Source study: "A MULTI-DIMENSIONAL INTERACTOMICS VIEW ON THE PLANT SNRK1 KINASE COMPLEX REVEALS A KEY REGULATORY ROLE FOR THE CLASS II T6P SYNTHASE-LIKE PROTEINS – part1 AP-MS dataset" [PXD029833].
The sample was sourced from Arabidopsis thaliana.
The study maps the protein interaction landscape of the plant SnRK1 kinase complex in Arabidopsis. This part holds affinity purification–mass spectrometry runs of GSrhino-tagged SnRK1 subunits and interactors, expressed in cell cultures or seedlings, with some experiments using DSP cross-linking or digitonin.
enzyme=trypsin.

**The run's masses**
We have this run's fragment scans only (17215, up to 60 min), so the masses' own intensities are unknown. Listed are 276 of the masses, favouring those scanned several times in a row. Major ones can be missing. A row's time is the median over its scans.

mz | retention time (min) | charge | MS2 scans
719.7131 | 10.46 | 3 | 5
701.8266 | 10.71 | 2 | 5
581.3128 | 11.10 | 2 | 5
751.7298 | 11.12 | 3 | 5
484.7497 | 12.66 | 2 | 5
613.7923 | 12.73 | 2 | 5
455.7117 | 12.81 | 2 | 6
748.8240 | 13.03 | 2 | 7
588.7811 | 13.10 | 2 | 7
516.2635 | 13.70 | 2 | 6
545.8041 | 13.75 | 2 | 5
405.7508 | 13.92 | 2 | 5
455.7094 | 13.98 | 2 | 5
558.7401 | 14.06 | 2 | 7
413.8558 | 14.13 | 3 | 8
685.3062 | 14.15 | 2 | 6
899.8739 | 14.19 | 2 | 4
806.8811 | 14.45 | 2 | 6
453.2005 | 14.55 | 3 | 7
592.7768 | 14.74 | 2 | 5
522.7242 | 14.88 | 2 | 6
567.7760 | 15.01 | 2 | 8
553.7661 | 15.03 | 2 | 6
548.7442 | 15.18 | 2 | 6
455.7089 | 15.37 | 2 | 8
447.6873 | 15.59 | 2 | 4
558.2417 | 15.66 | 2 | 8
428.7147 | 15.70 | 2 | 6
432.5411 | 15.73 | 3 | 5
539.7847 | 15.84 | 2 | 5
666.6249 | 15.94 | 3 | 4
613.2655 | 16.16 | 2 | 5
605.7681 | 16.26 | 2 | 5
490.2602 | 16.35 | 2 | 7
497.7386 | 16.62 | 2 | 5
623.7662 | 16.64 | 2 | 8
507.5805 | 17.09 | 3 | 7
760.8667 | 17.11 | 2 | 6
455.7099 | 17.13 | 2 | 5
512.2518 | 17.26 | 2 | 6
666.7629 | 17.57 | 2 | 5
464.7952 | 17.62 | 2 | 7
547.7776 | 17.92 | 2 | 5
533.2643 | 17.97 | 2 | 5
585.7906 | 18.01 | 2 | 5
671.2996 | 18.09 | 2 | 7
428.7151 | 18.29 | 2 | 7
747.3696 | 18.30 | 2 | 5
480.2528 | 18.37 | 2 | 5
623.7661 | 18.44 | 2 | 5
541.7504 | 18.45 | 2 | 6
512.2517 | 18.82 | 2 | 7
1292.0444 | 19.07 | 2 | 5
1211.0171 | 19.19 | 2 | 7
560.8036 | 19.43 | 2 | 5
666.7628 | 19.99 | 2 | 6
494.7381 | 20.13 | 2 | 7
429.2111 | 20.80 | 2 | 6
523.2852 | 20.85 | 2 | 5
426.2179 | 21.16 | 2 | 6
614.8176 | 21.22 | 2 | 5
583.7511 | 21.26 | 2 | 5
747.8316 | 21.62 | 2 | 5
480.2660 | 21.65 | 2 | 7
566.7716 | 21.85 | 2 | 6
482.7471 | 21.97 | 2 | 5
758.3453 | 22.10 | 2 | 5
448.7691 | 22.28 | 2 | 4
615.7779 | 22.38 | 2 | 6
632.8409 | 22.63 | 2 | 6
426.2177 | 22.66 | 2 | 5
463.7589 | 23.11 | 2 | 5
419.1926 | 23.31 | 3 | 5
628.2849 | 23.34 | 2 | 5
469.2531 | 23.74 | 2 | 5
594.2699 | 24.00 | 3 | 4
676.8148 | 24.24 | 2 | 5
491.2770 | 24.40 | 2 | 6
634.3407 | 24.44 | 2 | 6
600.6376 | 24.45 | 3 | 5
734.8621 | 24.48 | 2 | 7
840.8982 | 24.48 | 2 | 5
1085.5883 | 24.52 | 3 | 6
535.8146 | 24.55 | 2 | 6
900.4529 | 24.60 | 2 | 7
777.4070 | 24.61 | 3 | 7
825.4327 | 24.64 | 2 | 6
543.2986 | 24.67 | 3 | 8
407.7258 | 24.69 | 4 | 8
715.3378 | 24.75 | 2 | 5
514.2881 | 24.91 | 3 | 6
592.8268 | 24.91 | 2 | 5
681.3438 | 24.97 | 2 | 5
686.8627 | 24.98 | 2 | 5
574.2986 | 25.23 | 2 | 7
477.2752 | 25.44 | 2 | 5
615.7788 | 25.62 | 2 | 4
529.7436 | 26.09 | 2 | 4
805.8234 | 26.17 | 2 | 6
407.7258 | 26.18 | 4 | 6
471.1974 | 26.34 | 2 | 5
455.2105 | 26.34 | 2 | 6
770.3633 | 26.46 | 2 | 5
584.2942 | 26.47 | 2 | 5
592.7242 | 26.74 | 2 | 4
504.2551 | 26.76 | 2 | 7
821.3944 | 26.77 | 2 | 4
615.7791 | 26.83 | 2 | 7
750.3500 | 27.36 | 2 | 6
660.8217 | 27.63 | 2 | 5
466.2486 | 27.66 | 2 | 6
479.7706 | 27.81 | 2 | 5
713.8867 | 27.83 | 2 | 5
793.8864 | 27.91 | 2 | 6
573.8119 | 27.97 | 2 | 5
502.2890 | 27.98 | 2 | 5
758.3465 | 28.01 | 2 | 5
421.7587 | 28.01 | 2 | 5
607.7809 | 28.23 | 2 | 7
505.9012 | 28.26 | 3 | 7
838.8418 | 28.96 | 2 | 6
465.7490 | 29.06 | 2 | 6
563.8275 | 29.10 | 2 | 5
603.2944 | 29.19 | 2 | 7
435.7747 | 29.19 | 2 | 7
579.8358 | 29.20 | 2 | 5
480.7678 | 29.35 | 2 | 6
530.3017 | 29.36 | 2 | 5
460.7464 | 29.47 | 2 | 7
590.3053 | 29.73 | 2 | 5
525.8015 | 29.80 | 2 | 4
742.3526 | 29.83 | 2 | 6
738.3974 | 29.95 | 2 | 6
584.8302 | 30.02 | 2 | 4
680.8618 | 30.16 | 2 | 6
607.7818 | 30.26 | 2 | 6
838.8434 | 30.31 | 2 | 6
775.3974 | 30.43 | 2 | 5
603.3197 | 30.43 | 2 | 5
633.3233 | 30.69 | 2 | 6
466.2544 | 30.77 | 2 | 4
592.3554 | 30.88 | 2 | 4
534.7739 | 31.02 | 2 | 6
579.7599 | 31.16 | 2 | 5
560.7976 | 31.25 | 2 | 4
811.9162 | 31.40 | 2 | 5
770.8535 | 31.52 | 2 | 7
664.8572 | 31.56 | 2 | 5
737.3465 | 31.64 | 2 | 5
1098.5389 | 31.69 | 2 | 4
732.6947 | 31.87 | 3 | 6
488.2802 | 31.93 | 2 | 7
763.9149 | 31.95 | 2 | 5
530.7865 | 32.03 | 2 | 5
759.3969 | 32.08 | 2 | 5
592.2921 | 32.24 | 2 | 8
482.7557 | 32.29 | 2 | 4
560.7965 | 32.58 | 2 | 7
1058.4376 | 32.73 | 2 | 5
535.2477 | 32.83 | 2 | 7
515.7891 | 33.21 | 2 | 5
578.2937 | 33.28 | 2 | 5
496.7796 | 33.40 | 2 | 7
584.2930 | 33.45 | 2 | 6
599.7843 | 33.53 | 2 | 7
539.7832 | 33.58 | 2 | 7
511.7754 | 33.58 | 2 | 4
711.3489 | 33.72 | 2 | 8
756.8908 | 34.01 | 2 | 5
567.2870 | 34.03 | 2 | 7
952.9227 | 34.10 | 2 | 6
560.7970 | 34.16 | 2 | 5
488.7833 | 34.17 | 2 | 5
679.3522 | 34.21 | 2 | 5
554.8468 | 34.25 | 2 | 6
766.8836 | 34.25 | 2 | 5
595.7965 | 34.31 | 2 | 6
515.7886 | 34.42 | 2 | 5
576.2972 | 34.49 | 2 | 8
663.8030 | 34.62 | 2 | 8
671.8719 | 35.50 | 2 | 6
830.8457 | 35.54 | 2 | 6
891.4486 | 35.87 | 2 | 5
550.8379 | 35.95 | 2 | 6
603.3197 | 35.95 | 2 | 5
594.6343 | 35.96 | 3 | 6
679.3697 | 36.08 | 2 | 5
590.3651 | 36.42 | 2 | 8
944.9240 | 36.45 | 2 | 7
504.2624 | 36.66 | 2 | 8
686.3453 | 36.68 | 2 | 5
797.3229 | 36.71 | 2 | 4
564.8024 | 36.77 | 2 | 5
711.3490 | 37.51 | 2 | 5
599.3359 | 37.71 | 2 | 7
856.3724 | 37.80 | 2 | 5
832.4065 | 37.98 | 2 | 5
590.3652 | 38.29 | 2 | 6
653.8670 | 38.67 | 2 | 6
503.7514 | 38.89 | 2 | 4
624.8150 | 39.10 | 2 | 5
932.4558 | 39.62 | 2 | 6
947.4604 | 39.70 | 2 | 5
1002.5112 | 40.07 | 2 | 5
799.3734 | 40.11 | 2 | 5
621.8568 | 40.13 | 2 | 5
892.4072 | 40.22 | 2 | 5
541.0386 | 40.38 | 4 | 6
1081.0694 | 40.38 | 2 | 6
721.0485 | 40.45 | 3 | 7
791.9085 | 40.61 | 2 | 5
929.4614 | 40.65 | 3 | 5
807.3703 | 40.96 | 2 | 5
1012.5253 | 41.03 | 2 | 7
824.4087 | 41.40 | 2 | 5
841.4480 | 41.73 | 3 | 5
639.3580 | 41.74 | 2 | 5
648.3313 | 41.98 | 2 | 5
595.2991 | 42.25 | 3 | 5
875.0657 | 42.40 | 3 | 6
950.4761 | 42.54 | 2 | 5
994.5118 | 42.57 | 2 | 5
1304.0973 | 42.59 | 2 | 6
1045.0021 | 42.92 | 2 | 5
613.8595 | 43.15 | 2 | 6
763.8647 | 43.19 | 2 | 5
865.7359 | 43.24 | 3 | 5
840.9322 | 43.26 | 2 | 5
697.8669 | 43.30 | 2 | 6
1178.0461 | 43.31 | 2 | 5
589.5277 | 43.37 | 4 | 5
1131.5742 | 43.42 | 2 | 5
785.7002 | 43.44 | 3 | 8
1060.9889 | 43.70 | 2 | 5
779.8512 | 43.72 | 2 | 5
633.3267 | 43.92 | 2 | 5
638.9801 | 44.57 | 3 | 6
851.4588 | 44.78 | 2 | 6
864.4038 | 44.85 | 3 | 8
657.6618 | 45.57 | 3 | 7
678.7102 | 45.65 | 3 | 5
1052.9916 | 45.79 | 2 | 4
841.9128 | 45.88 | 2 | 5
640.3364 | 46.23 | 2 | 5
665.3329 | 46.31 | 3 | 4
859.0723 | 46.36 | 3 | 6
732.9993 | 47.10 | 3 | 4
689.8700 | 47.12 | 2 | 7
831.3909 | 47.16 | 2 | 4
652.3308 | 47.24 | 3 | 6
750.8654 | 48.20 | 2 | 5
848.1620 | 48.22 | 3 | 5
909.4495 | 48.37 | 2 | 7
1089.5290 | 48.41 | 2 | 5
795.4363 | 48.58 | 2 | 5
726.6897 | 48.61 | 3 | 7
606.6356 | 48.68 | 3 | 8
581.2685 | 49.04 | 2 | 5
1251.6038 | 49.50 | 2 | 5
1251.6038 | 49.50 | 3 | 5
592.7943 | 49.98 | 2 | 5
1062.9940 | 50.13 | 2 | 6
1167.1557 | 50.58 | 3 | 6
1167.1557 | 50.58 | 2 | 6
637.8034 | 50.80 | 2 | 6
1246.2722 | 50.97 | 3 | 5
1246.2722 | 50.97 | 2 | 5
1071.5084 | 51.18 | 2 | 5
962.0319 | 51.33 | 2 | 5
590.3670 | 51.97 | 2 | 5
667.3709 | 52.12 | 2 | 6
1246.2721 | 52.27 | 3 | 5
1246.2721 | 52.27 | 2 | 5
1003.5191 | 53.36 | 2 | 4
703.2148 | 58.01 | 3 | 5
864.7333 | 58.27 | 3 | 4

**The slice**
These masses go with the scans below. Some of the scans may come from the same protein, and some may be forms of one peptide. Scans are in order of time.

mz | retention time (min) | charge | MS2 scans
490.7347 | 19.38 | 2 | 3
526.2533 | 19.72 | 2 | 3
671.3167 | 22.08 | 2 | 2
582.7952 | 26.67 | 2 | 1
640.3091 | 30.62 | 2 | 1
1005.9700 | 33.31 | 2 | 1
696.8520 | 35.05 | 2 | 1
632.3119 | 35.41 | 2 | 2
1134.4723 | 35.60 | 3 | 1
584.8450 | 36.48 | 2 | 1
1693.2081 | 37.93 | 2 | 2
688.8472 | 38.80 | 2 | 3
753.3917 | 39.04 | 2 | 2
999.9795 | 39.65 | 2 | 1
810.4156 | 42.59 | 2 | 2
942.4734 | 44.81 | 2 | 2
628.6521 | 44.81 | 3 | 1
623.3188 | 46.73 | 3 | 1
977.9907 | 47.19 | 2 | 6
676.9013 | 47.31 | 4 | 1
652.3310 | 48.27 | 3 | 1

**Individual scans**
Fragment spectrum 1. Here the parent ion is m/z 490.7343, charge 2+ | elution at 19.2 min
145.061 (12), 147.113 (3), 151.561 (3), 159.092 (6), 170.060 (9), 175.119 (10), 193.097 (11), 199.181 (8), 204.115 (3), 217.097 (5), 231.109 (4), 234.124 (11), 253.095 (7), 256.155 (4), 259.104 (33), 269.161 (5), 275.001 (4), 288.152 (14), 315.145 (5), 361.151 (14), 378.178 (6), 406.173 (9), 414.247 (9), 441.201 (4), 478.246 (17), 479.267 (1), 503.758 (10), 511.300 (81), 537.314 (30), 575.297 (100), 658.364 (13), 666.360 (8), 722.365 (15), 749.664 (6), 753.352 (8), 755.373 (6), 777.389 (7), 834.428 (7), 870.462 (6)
Peaks accounted for: 175.12 y1, 478.25 y4, 575.30 y5, 288.15 y5 2+, 722.37 y6, 145.06 b2, 259.10 b3, 406.17 b4, 414.25 y4-CH4SO, 511.30 y5-CH4SO, 256.16 y5-CH4SO 2+, 658.36 y6-CH4SO, 231.11 a3, 378.18 a4
Best hit: SGNFPVM(+15.99)GR (confidence 99%)

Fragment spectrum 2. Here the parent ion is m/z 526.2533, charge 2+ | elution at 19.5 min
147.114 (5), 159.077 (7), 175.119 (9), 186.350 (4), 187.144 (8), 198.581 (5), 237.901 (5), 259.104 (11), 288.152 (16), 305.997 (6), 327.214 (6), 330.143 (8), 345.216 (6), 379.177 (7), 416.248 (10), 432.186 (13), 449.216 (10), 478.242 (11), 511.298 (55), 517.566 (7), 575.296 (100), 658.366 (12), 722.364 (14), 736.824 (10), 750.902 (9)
Relative to scan 1, this peptide measures about 71.04 Da heavier. The peaks in common include scan 1's y1, y4, y5, y5 2+ and y6. Shifted by that mass: scan 1's b3 to 330.14 (b4 here).
Peaks accounted for: 175.12 y1, 379.18 y3, 478.24 y4, 575.30 y5, 288.15 y5 2+, 722.36 y6, 159.08 b2, 330.14 b4, 511.30 y5-CH4SO, 658.37 y6-CH4SO, 259.10 int. SGN
Best hit: ASGNFPVM(+15.99)GR (confidence 99%)

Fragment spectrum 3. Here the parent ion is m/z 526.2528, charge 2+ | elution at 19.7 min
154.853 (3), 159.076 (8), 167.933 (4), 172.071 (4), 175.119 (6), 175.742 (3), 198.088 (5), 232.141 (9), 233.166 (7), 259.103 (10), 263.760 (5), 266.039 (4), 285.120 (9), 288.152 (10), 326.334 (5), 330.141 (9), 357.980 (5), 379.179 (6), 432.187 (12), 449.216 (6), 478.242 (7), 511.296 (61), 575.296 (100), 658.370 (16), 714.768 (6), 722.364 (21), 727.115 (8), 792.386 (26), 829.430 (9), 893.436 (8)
Same precursor as scan 2 and at about the same time. Shared peaks include scan 2's b2, b4, y1, y3, y4, y5, y5 2+ and y6.
Peaks accounted for: 175.12 y1, 232.14 y2, 379.18 y3, 478.24 y4, 575.30 y5, 288.15 y5 2+, 722.36 y6, 893.44 y8, 159.08 b2, 330.14 b4, 511.30 y5-CH4SO, 658.37 y6-CH4SO, 829.43 y8-CH4SO, 198.09 b3-H2O, 172.07 int. GN, 259.10 int. SGN
Best hit: ASGNFPVM(+15.99)GR (confidence 99%)

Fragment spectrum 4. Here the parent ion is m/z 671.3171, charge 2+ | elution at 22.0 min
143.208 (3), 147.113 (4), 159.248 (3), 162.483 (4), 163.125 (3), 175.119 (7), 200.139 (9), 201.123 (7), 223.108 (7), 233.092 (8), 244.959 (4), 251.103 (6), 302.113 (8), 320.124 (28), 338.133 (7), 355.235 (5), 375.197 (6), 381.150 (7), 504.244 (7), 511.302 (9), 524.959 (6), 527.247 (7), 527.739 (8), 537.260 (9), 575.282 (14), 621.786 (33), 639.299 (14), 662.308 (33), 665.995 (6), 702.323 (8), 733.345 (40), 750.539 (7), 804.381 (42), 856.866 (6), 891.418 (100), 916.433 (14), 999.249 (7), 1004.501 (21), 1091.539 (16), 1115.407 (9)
Peaks accounted for: 175.12 y1, 375.20 y3, 504.24 y4, 575.28 y5, 662.31 y6, 733.35 y7, 804.38 y8, 891.42 y9, 1004.50 y10, 1091.54 y11, 251.10 b2, 338.13 b3, 537.26 y11-H2O 2+, 233.09 b2-H2O, 320.12 b3-H2O, 223.11 a2, 201.12 int. SL
Best hit: YSSLSAASAEAER (confidence 99%)

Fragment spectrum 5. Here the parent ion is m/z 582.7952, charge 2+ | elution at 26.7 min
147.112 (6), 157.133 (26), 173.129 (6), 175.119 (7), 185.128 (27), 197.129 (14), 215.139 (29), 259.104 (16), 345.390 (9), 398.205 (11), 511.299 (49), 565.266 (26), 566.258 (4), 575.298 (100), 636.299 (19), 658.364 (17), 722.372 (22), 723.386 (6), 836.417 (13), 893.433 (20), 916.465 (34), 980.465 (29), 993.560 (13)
Relative to scan 2, the neutral mass is about 113.08 Da heavier. Recurring here: scan 2's y1, y5 and y6.
Peaks accounted for: 175.12 y1, 575.30 y5, 722.37 y6, 836.42 y7, 893.43 y8, 980.47 y9, 185.13 b2, 511.30 y5-CH4SO, 916.47 y9-CH4SO, 157.13 a2, 197.13 int. PV, 259.10 int. SGN
Best hit: LASGNFPVM(+15.99)GR (confidence 95%)

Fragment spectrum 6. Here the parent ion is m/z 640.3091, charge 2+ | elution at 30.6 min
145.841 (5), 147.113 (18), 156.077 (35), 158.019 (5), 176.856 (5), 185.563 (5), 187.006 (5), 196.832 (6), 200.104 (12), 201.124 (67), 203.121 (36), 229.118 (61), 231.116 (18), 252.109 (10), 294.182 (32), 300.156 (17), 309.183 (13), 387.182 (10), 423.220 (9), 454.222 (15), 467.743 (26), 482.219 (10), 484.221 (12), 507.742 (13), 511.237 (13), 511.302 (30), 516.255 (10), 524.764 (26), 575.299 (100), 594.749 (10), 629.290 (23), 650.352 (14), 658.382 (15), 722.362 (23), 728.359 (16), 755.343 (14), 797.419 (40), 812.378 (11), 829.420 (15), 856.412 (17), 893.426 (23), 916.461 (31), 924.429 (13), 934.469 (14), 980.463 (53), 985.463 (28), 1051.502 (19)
Relative to scan 5, this peptide measures about 115.03 Da heavier. Recurring here: scan 5's y5, y6, y8 and y9. Shifted by that mass: that scan's b2 to 300.16 (b3 here).
Peaks accounted for: 575.30 y5, 722.36 y6, 893.43 y8, 980.46 y9, 1051.50 y10, 229.12 b2, 300.16 b3, 387.18 b4, 511.30 y5-CH4SO, 916.46 y9-CH4SO, 482.22 y9-NH3 2+, 201.12 a2
Best hit: DLASGNFPVM(+15.99)GR (confidence 80%)

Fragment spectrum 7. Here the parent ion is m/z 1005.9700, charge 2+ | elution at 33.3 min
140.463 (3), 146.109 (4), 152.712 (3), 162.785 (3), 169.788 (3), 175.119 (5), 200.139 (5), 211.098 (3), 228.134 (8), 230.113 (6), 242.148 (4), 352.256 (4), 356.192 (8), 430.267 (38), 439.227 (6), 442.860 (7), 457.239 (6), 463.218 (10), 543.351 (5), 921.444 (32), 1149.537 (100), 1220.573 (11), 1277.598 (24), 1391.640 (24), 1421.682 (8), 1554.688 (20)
Peaks accounted for: 175.12 y1, 921.44 y8, 1149.54 y10, 1220.57 y11, 1277.60 y12, 1391.64 y13, 1554.69 y14, 228.13 b2, 356.19 b3, 457.24 b4, 439.23 b4-H2O, 200.14 a2, 230.11 int. QT, 242.15 int. LQ
Best hit: NLQTYNGAPMPSSEQAFR (confidence 99%)

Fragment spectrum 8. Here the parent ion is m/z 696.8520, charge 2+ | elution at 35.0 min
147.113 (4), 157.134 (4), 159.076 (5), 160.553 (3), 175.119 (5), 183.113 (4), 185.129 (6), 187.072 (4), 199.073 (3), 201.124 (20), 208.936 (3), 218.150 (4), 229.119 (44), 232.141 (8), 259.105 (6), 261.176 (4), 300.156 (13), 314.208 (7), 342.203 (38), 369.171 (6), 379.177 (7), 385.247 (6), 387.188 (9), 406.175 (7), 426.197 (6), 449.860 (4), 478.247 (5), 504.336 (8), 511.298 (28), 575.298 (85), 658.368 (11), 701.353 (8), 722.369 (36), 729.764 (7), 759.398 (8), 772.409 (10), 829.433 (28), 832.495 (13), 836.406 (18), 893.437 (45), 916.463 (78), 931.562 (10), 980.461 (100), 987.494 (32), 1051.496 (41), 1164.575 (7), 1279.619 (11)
Relative to scan 5, this peptide measures about 228.11 Da heavier. The peaks in common include scan 5's y1, y5, y6, y7, y8 and y9.
Peaks accounted for: 175.12 y1, 232.14 y2, 379.18 y3, 478.25 y4, 575.30 y5, 722.37 y6, 836.41 y7, 893.44 y8, 980.46 y9, 1051.50 y10, 1164.58 y11, 1279.62 y12, 229.12 b2, 342.20 b3, 511.30 y5-CH4SO, 658.37 y6-CH4SO, 772.41 y7-CH4SO, 829.43 y8-CH4SO, 916.46 y9-CH4SO, 201.12 a2, 314.21 a3, 157.13 int. LA-CO, 159.08 int. AS, 185.13 int. LA, 259.11 int. SGN, 300.16 int. DLA, 387.19 int. DLAS, 406.18 int. SGNF
Best hit: LDLASGNFPVM(+15.99)GR (confidence 99%)

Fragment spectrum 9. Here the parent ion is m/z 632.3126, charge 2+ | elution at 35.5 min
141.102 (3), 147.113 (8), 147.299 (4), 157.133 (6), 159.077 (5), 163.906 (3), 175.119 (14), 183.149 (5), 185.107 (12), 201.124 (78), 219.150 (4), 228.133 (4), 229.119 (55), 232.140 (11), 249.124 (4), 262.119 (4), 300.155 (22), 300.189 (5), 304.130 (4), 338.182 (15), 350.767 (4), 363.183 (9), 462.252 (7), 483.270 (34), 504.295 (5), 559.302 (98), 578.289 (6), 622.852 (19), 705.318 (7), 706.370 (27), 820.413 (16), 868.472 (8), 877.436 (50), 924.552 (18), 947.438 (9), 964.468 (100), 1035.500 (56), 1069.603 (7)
Compared with scan 8, this peptide measures about 129.08 Da lighter. Recurring here: scan 8's y1 and y2. Shifted by that mass: scan 8's y11 to 1035.50 (y10 here).
Peaks accounted for: 175.12 y1, 232.14 y2, 363.18 y3, 462.25 y4, 559.30 y5, 706.37 y6, 820.41 y7, 877.44 y8, 964.47 y9, 1035.50 y10, 229.12 b2, 300.16 b3, 705.32 b7, 947.44 y9-NH3, 201.12 a2, 159.08 int. AS, 262.12 int. NF
Best hit: DLASGNFPVMGR (confidence 99%)

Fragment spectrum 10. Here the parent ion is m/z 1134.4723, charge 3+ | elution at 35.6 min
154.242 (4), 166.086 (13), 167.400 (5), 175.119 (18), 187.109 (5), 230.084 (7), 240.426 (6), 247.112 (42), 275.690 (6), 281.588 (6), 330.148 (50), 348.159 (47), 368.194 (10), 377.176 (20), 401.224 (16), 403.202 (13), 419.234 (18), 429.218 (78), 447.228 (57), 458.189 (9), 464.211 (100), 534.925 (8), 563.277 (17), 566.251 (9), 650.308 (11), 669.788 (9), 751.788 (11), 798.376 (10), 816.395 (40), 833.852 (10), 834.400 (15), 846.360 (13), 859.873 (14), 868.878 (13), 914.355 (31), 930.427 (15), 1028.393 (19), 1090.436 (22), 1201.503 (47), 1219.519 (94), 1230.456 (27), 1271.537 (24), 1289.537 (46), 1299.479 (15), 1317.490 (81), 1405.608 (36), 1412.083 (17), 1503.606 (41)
Peaks accounted for: 175.12 y1, 377.18 y3, 464.21 y4, 563.28 y5, 650.31 y6, 914.36 y8, 1028.39 y9, 1230.46 y11, 1317.49 y12, 1503.61 y14, 247.11 b2, 348.16 b3, 447.23 b4, 816.40 y8-H3PO4, 930.43 y9-H3PO4, 1219.52 y12-H3PO4, 1299.48 y12-H2O, 1405.61 y14-H3PO4, 330.15 b3-H2O, 429.22 b4-H2O, 419.23 a4, 187.11 int. VS, 368.19 int. VPGN
Best hit: VM(+15.99)TVPGNVSEFDEDQAYSVSSDNPS(+79.97)SVSSDR (confidence 80%); alternatively VM(+15.99)TVPGNVSEFDEDQAYSVSSDNPSS(+79.97)VSSDR (confidence 5%)
The site of the modification is ambiguous.

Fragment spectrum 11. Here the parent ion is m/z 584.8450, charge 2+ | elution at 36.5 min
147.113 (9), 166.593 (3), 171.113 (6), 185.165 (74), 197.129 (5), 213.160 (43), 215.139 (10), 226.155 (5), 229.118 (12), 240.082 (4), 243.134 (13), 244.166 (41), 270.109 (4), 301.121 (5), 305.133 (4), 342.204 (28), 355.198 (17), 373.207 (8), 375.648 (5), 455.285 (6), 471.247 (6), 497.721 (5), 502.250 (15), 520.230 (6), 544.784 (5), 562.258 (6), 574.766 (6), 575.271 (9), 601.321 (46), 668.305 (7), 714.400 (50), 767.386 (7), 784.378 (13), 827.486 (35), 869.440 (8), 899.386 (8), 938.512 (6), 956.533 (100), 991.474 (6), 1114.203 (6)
Peaks accounted for: 147.11 y1, 244.17 y2, 373.21 y3, 502.25 y4, 601.32 y5, 714.40 y6, 827.49 y7, 956.53 y8, 213.16 b2, 342.20 b3, 455.29 b4, 226.16 y2-H2O, 355.20 y3-H2O, 938.51 y8-H2O, 185.17 a2, 215.14 int. EL-CO, 229.12 int. VE, 243.13 int. EL, 471.25 int. IVEE
Best hit: LVELIVEEPK (confidence 99%)

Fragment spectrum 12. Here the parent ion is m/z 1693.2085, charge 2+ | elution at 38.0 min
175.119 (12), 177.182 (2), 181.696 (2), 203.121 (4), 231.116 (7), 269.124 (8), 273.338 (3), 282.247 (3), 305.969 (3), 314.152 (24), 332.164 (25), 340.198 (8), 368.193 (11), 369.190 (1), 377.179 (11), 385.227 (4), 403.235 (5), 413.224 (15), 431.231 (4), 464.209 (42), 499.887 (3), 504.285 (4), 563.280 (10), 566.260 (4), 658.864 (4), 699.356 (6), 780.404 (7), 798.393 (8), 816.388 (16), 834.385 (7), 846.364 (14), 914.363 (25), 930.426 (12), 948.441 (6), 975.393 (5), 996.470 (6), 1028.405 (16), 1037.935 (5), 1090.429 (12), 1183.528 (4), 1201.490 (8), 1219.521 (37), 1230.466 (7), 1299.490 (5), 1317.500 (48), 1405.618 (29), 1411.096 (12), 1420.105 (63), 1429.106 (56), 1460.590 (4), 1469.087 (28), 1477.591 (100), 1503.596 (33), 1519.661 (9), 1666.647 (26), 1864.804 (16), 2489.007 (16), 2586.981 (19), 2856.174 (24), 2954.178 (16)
Peaks accounted for: 175.12 y1, 377.18 y3, 464.21 y4, 563.28 y5, 914.36 y8, 1028.41 y9, 1230.47 y11, 1317.50 y12, 1503.60 y14, 1666.65 y15, 231.12 b2, 332.16 b3, 431.23 b4, 699.36 b7, 816.39 y8-H3PO4, 930.43 y9-H3PO4, 1219.52 y12-H3PO4, 1299.49 y12-H2O, 1429.11 y27-H3PO4 2+, 1469.09 y27-H2O 2+, 314.15 b3-H2O, 413.22 b4-H2O, 780.40 b8-H2O, 1864.80 b17-H2O, 203.12 a2, 403.24 a4, 269.12 int. PGN, 368.19 int. VPGN
Best hit: VMTVPGNVSEFDEDQAYSVSSDNPS(+79.97)SVSSDR (confidence 65%); alternatively VMTVPGNVSEFDEDQAYSVSSDNPSS(+79.97)VSSDR (confidence 35%)
The site of the modification is ambiguous.

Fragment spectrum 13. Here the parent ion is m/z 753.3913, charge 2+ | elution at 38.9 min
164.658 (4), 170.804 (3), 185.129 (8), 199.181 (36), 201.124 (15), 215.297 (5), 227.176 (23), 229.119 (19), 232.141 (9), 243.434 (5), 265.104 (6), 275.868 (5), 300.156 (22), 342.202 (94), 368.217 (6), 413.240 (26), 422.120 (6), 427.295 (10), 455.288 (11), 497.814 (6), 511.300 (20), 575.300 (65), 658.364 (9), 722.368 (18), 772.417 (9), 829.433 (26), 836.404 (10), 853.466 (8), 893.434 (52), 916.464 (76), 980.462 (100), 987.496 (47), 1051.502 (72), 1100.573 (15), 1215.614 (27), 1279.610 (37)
Compared with scan 8, the neutral mass is about 113.08 Da heavier. Shared peaks include scan 8's y2, y5, y6, y7, y8, y9, y10 and y12. Moved by the same mass: scan 8's b2 to 342.20 (b3 here), b3 to 455.29 (b4 here).
Peaks accounted for: 232.14 y2, 575.30 y5, 722.37 y6, 836.40 y7, 893.43 y8, 980.46 y9, 1051.50 y10, 1279.61 y12, 227.18 b2, 342.20 b3, 455.29 b4, 511.30 y5-CH4SO, 658.36 y6-CH4SO, 829.43 y8-CH4SO, 916.46 y9-CH4SO, 987.50 y10-CH4SO, 1215.61 y12-CH4SO, 199.18 a2, 427.30 a4, 185.13 int. LA, 201.12 int. LD-CO, 229.12 int. LD, 300.16 int. DLA, 413.24 int. LDLA
Best hit: LLDLASGNFPVM(+15.99)GR (confidence 98%)

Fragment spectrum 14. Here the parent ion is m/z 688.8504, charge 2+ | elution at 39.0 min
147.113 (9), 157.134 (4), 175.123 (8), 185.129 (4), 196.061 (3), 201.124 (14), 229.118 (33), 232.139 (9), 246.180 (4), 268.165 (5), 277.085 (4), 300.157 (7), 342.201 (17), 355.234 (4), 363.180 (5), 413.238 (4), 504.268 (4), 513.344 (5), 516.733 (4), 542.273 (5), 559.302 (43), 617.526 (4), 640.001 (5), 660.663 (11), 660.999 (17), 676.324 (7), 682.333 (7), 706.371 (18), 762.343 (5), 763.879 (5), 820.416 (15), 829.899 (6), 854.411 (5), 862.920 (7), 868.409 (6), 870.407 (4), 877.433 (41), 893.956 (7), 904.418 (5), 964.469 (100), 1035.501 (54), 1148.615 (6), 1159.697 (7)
Relative to scan 8, this peptide measures about 16.00 Da lighter. Recurring here: that scan's b2, b3 and y2. Moved by the same mass: that scan's y3 to 363.18, y5 to 559.30, y6 to 706.37, y7 to 820.42, y8 to 877.43.
Peaks accounted for: 232.14 y2, 363.18 y3, 559.30 y5, 706.37 y6, 820.42 y7, 877.43 y8, 964.47 y9, 1035.50 y10, 229.12 b2, 342.20 b3, 413.24 b4, 542.27 y5-NH3, 201.12 a2, 157.13 int. LA-CO, 185.13 int. LA, 300.16 int. DLA
Best hit: LDLASGNFPVMGR (confidence 99%)

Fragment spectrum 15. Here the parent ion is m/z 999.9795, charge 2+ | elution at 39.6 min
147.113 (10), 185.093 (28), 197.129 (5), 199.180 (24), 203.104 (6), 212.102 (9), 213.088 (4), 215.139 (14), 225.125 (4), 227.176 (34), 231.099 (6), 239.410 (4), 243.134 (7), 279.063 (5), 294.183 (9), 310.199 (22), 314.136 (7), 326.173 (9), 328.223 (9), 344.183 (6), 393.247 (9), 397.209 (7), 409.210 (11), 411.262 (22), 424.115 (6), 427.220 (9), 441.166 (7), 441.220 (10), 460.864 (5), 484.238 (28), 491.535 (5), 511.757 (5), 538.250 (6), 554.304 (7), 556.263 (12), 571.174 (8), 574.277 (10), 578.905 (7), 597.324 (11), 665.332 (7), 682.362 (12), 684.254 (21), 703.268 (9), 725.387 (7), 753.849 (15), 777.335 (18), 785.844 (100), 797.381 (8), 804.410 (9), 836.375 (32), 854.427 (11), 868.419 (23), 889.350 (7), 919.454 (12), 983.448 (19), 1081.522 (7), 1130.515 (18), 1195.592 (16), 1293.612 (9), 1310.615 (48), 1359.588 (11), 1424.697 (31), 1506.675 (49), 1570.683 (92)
Peaks accounted for: 147.11 y1, 294.18 y2, 441.22 y3, 554.30 y4, 682.36 y5, 797.38 y6, 868.42 y7, 983.45 y8, 1130.52 y9, 1359.59 y11, 1570.68 y13, 785.84 y13 2+, 836.38 y14 2+, 227.18 b2, 328.22 b3, 665.33 y5-NH3, 919.45 y8-CH4SO, 753.85 y13-CH4SO 2+, 777.34 y13-NH3 2+, 411.26 b4-H2O, 199.18 a2, 185.09 int. TT-H2O, 197.13 int. LT-H2O, 203.10 int. TT, 212.10 int. PN, 215.14 int. LT, 703.27 int. PNNDFD
Best hit: LLTTPNNDFDADQLM(+15.99)FK (confidence 99%)
Looks chimeric with: ELTTEIDNNIEQISSYK, 2+, precursor 998.99. Ions: 243.13 b2, 344.18 b3, 397.21 y3, 484.24 y4, 597.32 y5, 725.39 y6, 854.43 y7, 1195.59 y10, 1310.62 y11

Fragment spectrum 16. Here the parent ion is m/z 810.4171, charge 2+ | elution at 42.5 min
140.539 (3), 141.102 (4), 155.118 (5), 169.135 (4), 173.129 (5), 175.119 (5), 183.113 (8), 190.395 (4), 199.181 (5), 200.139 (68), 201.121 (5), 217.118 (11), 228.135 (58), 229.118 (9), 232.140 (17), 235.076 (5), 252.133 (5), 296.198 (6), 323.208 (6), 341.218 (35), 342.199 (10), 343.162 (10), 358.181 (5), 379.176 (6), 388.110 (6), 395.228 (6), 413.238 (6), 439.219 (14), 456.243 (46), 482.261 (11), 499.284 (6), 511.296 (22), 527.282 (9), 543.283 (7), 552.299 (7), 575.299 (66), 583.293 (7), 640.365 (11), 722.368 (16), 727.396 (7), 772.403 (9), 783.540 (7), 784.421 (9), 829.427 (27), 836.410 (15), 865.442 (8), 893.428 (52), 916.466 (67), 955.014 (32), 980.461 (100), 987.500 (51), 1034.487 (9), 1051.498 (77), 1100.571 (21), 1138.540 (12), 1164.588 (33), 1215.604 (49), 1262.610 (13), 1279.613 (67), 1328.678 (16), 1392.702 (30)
Compared with scan 13, the neutral mass is about 114.05 Da heavier. The peaks in common include scan 13's y2, y5, y6, y7, y8, y9, y10 and y12. Shifted by that mass: that scan's b2 to 341.22 (b3 here), b3 to 456.24 (b4 here).
Peaks accounted for: 175.12 y1, 232.14 y2, 379.18 y3, 575.30 y5, 722.37 y6, 836.41 y7, 893.43 y8, 980.46 y9, 1051.50 y10, 1164.59 y11, 1279.61 y12, 1392.70 y13, 228.14 b2, 341.22 b3, 456.24 b4, 640.37 b6, 727.40 b7, 784.42 b8, 511.30 y5-CH4SO, 829.43 y8-CH4SO, 916.47 y9-CH4SO, 987.50 y10-CH4SO, 1034.49 y10-NH3, 323.21 b3-H2O, 439.22 b4-NH3, 552.30 b5-NH3, 200.14 a2, 229.12 int. LD, 413.24 int. LDLA
Best hit: NLLDLASGNFPVM(+15.99)GR (confidence 99%)

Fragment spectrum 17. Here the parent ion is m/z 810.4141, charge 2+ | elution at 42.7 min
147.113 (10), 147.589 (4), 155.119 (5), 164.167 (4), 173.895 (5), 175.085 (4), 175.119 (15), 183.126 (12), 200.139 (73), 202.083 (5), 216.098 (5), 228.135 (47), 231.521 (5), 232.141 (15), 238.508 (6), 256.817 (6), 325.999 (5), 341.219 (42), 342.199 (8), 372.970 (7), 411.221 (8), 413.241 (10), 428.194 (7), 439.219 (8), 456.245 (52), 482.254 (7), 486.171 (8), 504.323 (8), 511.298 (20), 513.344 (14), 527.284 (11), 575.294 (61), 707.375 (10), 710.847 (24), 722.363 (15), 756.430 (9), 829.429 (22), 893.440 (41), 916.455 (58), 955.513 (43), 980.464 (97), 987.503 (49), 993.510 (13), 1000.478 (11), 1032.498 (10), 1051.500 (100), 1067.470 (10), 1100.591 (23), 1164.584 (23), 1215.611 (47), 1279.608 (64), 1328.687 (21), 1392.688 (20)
The same precursor as scan 16 and at about the same time. Shared peaks include scan 16's y5, y6, y8, y9, y10, y11, y12 and y13.
Peaks accounted for: 175.12 y1, 232.14 y2, 575.29 y5, 722.36 y6, 893.44 y8, 980.46 y9, 1051.50 y10, 1164.58 y11, 1279.61 y12, 1392.69 y13, 228.14 b2, 341.22 b3, 456.25 b4, 511.30 y5-CH4SO, 829.43 y8-CH4SO, 987.50 y10-CH4SO, 1100.59 y11-CH4SO, 1215.61 y12-CH4SO, 439.22 b4-NH3, 200.14 a2, 216.10 int. ASG, 413.24 int. LDLA
Best hit: NLLDLASGNFPVM(+15.99)GR (confidence 95%)

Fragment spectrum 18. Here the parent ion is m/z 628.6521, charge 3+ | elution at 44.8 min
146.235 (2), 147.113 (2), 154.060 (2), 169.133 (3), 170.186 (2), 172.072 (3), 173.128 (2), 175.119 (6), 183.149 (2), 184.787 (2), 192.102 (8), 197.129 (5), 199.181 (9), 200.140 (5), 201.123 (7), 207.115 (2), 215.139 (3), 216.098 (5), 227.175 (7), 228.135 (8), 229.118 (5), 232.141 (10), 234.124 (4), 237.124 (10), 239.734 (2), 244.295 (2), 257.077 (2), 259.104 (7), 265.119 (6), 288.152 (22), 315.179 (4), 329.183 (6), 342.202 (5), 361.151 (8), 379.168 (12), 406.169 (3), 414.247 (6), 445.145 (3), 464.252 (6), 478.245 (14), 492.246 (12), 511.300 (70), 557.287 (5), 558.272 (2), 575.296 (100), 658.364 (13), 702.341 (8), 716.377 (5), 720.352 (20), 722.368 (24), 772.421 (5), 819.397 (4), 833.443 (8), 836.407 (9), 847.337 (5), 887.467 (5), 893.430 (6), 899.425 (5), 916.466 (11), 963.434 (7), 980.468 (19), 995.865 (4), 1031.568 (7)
Relative to scan 16, the neutral mass is about 264.11 Da heavier. The peaks in common include that scan's y1, y2, y5, y6, y7, y8 and y9. Shifted by that mass: that scan's b2 to 492.25 (b4 here), b4 to 720.35 (b6 here).
Peaks accounted for: 175.12 y1, 232.14 y2, 478.25 y4, 575.30 y5, 288.15 y5 2+, 722.37 y6, 836.41 y7, 893.43 y8, 980.47 y9, 265.12 b2, 492.25 b4, 720.35 b6, 833.44 b7, 315.18 y3-CH4SO, 414.25 y4-CH4SO, 511.30 y5-CH4SO, 558.27 y5-NH3, 658.36 y6-CH4SO, 916.47 y9-CH4SO, 963.43 y9-NH3, 361.15 b3-H2O, 702.34 b6-H2O, 237.12 a2, 464.25 a4, 169.13 int. PV-CO, 172.07 int. GN, 197.13 int. PV, 199.18 int. LL-CO, 200.14 int. NL-CO, 201.12 int. LD-CO, 216.10 int. TN, 227.18 int. LL, 228.14 int. NL, 229.12 int. LD, 259.10 int. SGN, 329.18 int. TNL, 342.20 int. LLD, 406.17 int. SGNF
Best hit: YTNLLDLASGNFPVM(+15.99)GR (confidence 99%)

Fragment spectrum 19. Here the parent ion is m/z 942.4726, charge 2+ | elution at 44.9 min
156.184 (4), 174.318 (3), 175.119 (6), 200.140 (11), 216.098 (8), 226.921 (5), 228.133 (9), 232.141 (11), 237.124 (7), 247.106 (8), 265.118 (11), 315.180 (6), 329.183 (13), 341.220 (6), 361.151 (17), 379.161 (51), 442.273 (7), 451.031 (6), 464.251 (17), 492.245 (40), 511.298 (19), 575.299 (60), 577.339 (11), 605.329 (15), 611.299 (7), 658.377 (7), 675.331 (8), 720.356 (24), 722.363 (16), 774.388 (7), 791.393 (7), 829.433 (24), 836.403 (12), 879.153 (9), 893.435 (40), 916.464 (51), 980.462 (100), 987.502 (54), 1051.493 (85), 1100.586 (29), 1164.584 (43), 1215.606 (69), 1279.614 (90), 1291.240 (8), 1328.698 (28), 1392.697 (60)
Same neutral mass as scan 18, in a different charge state and at about the same time. The peaks in common include scan 18's b6, y1, y2, y5, y6, y7, y8 and y9.
Peaks accounted for: 175.12 y1, 232.14 y2, 575.30 y5, 722.36 y6, 836.40 y7, 893.44 y8, 980.46 y9, 1051.49 y10, 1164.58 y11, 1279.61 y12, 1392.70 y13, 265.12 b2, 379.16 b3, 492.25 b4, 605.33 b5, 720.36 b6, 315.18 y3-CH4SO, 511.30 y5-CH4SO, 829.43 y8-CH4SO, 916.46 y9-CH4SO, 987.50 y10-CH4SO, 1100.59 y11-CH4SO, 1215.61 y12-CH4SO, 1328.70 y13-CH4SO, 247.11 b2-H2O, 361.15 b3-H2O, 237.12 a2, 464.25 a4, 577.34 a5, 200.14 int. NL-CO, 216.10 int. TN, 228.13 int. NL, 329.18 int. TNL, 341.22 int. NLL
Best hit: YTNLLDLASGNFPVM(+15.99)GR (confidence 98%)

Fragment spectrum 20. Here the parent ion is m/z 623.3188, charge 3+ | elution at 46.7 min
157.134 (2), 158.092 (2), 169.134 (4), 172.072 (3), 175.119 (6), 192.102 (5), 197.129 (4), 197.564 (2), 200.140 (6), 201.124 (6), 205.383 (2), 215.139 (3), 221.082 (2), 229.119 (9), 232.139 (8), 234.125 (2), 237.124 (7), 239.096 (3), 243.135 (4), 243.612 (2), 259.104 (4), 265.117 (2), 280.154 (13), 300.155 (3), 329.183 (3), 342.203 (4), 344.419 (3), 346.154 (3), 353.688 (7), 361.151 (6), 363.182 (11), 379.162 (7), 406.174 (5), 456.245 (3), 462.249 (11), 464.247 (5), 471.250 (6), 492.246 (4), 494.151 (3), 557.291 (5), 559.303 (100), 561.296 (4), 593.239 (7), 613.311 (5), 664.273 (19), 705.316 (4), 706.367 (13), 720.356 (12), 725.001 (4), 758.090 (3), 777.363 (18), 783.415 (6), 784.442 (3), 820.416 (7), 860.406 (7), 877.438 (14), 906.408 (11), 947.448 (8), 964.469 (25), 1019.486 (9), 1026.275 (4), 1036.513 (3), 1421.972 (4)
Against scan 19, this peptide measures about 16.00 Da lighter. The peaks in common include scan 19's b2, b3, b4, b6, y1 and y2. Moved by the same mass: scan 19's y5 to 559.30, y6 to 706.37, y7 to 820.42, y8 to 877.44, y9 to 964.47.
Peaks accounted for: 175.12 y1, 232.14 y2, 363.18 y3, 462.25 y4, 559.30 y5, 280.15 y5 2+, 706.37 y6, 353.69 y6 2+, 820.42 y7, 877.44 y8, 964.47 y9, 265.12 b2, 379.16 b3, 492.25 b4, 720.36 b6, 158.09 y1-NH3, 346.15 y3-NH3, 860.41 y8-NH3, 947.45 y9-NH3, 361.15 b3-H2O, 237.12 a2, 464.25 a4, 169.13 int. PV-CO, 172.07 int. GN, 197.13 int. PV, 201.12 int. LD-CO, 229.12 int. LD, 259.10 int. SGN, 300.16 int. DLA, 329.18 int. TNL, 342.20 int. LLD, 406.17 int. SGNF, 456.25 int. NLLD
Best hit: YTNLLDLASGNFPVMGR (confidence 99%)

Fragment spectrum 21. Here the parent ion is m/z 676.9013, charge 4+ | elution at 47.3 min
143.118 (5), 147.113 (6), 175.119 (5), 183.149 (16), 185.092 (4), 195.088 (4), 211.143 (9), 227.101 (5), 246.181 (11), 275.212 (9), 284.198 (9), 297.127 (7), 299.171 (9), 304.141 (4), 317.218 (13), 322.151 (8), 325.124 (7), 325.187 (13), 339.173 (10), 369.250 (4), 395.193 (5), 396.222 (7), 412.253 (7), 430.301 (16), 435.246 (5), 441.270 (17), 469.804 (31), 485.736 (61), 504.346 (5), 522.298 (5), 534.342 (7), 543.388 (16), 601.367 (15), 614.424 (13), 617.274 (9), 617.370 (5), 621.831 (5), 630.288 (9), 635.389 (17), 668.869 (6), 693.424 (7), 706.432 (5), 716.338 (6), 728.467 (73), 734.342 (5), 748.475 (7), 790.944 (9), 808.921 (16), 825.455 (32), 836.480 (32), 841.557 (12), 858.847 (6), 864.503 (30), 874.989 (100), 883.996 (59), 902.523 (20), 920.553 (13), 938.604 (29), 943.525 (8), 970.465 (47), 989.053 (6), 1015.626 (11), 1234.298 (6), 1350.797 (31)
Peaks accounted for: 147.11 y1, 246.18 y2, 317.22 y3, 430.30 y4, 543.39 y5, 614.42 y6, 728.47 y7, 841.56 y8, 938.60 y9, 469.80 y9 2+, 1350.80 y13, 836.48 y16 2+, 864.50 y25 3+, 284.20 b3, 534.34 b5, 635.39 b6, 748.48 b7, 920.55 b9, 790.94 b15 2+, 884.00 b17 2+, 989.05 b19 2+, 617.37 b6-H2O, 1015.63 b10-H2O, 825.46 b16-H2O 2+, 874.99 b17-H2O 2+, 143.12 a2, 183.15 int. LP-CO, 185.09 int. PS, 211.14 int. LP, 227.10 int. PE, 299.17 int. INA, 304.14 int. PSH-H2O, 322.15 int. PSH, 325.19 int. PIN, 369.25 int. ALLA, 396.22 int. PINA, 412.25 int. INAL
Best hit: IGLLHTLATLPSHPESVPINALLAVK (confidence 99%)

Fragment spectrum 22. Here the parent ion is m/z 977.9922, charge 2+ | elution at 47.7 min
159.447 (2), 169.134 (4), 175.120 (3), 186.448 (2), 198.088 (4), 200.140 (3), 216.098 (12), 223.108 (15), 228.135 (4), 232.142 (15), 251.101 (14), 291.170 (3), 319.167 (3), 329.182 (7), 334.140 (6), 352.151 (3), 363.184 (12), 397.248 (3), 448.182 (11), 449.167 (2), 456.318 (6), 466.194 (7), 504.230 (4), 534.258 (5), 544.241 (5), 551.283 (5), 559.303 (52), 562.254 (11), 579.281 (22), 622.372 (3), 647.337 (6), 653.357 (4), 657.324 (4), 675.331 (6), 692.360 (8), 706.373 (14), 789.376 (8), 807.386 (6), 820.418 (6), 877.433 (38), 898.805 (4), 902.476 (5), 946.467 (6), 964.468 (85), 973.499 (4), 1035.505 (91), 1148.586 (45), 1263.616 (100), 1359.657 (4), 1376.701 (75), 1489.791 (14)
Against scan 20, this peptide measures about 87.04 Da heavier. Shared peaks include that scan's y1, y2, y3, y5, y6, y7, y8 and y9. Moved by the same mass: scan 20's b2 to 352.15 (b3 here), b3 to 466.19 (b4 here), b4 to 579.28 (b5 here), b6 to 807.39 (b7 here).
Peaks accounted for: 175.12 y1, 232.14 y2, 363.18 y3, 559.30 y5, 706.37 y6, 820.42 y7, 877.43 y8, 964.47 y9, 1035.51 y10, 1148.59 y11, 1263.62 y12, 1376.70 y13, 1489.79 y14, 251.10 b2, 352.15 b3, 466.19 b4, 579.28 b5, 692.36 b6, 807.39 b7, 946.47 y9-H2O, 1359.66 y13-NH3, 334.14 b3-H2O, 448.18 b4-H2O, 449.17 b4-NH3, 562.25 b5-NH3, 675.33 b6-NH3, 789.38 b7-H2O, 902.48 b8-H2O, 973.50 b9-H2O, 223.11 a2, 551.28 a5, 198.09 int. TN-H2O, 200.14 int. NL-CO, 216.10 int. TN, 228.14 int. NL, 329.18 int. TNL
Best hit: SYTNLLDLASGNFPVMGR (confidence 99%)

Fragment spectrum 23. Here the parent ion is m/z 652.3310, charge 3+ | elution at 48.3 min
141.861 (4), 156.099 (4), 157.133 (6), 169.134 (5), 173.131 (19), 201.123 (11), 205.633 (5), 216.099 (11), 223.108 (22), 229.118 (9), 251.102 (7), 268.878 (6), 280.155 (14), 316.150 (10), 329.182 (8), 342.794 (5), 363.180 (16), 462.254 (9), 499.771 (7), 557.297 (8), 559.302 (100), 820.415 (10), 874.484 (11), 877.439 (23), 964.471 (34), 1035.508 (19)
Same neutral mass as scan 22, at another charge. Recurring here: scan 22's b2, y3, y5, y7, y8, y9 and y10.
Peaks accounted for: 363.18 y3, 462.25 y4, 559.30 y5, 280.16 y5 2+, 820.42 y7, 877.44 y8, 964.47 y9, 1035.51 y10, 251.10 b2, 223.11 a2, 201.12 int. LD-CO, 216.10 int. TN, 229.12 int. LD, 329.18 int. TNL
Best hit: SYTNLLDLASGNFPVMGR (confidence 90%)

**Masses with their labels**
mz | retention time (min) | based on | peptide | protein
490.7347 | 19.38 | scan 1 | SGNFPVM(+15.99)GR | TPS7
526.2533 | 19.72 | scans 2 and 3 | ASGNFPVM(+15.99)GR | TPS7
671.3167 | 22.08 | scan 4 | YSSLSAASAEAER | BIO2
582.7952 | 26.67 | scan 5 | LASGNFPVM(+15.99)GR | TPS7
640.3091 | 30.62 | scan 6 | DLASGNFPVM(+15.99)GR (uncertain) | TPS7, if the peptide is right
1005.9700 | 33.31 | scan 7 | NLQTYNGAPMPSSEQAFR | RBP45C
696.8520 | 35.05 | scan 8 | LDLASGNFPVM(+15.99)GR | TPS7
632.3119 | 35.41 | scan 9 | DLASGNFPVMGR | TPS7
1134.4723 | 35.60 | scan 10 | VM(+15.99)TVPGNVSEFDEDQAYSVSSDNPS(+79.97)SVSSDR (site uncertain) | TPS7
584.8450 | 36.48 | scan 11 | LVELIVEEPK | APS1
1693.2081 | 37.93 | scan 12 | VMTVPGNVSEFDEDQAYSVSSDNPS(+79.97)SVSSDR (site uncertain) | TPS7
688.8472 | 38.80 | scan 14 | LDLASGNFPVMGR | TPS7
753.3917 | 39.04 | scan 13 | LLDLASGNFPVM(+15.99)GR | TPS7
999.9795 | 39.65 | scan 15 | LLTTPNNDFDADQLM(+15.99)FK | BIO2
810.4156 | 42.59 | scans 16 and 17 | NLLDLASGNFPVM(+15.99)GR | TPS7
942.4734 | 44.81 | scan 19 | YTNLLDLASGNFPVM(+15.99)GR | TPS7
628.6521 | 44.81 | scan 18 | YTNLLDLASGNFPVM(+15.99)GR | TPS7
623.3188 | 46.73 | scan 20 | YTNLLDLASGNFPVMGR | TPS7
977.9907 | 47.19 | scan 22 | SYTNLLDLASGNFPVMGR | TPS7
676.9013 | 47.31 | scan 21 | IGLLHTLATLPSHPESVPINALLAVK | BIO2
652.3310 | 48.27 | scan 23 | SYTNLLDLASGNFPVMGR | TPS7

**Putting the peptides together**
- Scans 1, 2, 3, 5, 8, 9, 10, 12, 13, 14, 16, 17, 18, 19, 20, 22 and 23: 10 peptides of Probable alpha,alpha-trehalose-phosphate synthase [UDP-forming] 7 (TPS7, Q9LMI0). These scans cover residues 5-22 and 30-60 of its 851 residues. Scan 6 may belong here too.
- Scans 4, 15 and 21: 3 peptides of Biotin synthase, mitochondrial (BIO2, P54967). These scans cover residues 26-38, 246-271 and 333-349 of its 378 residues.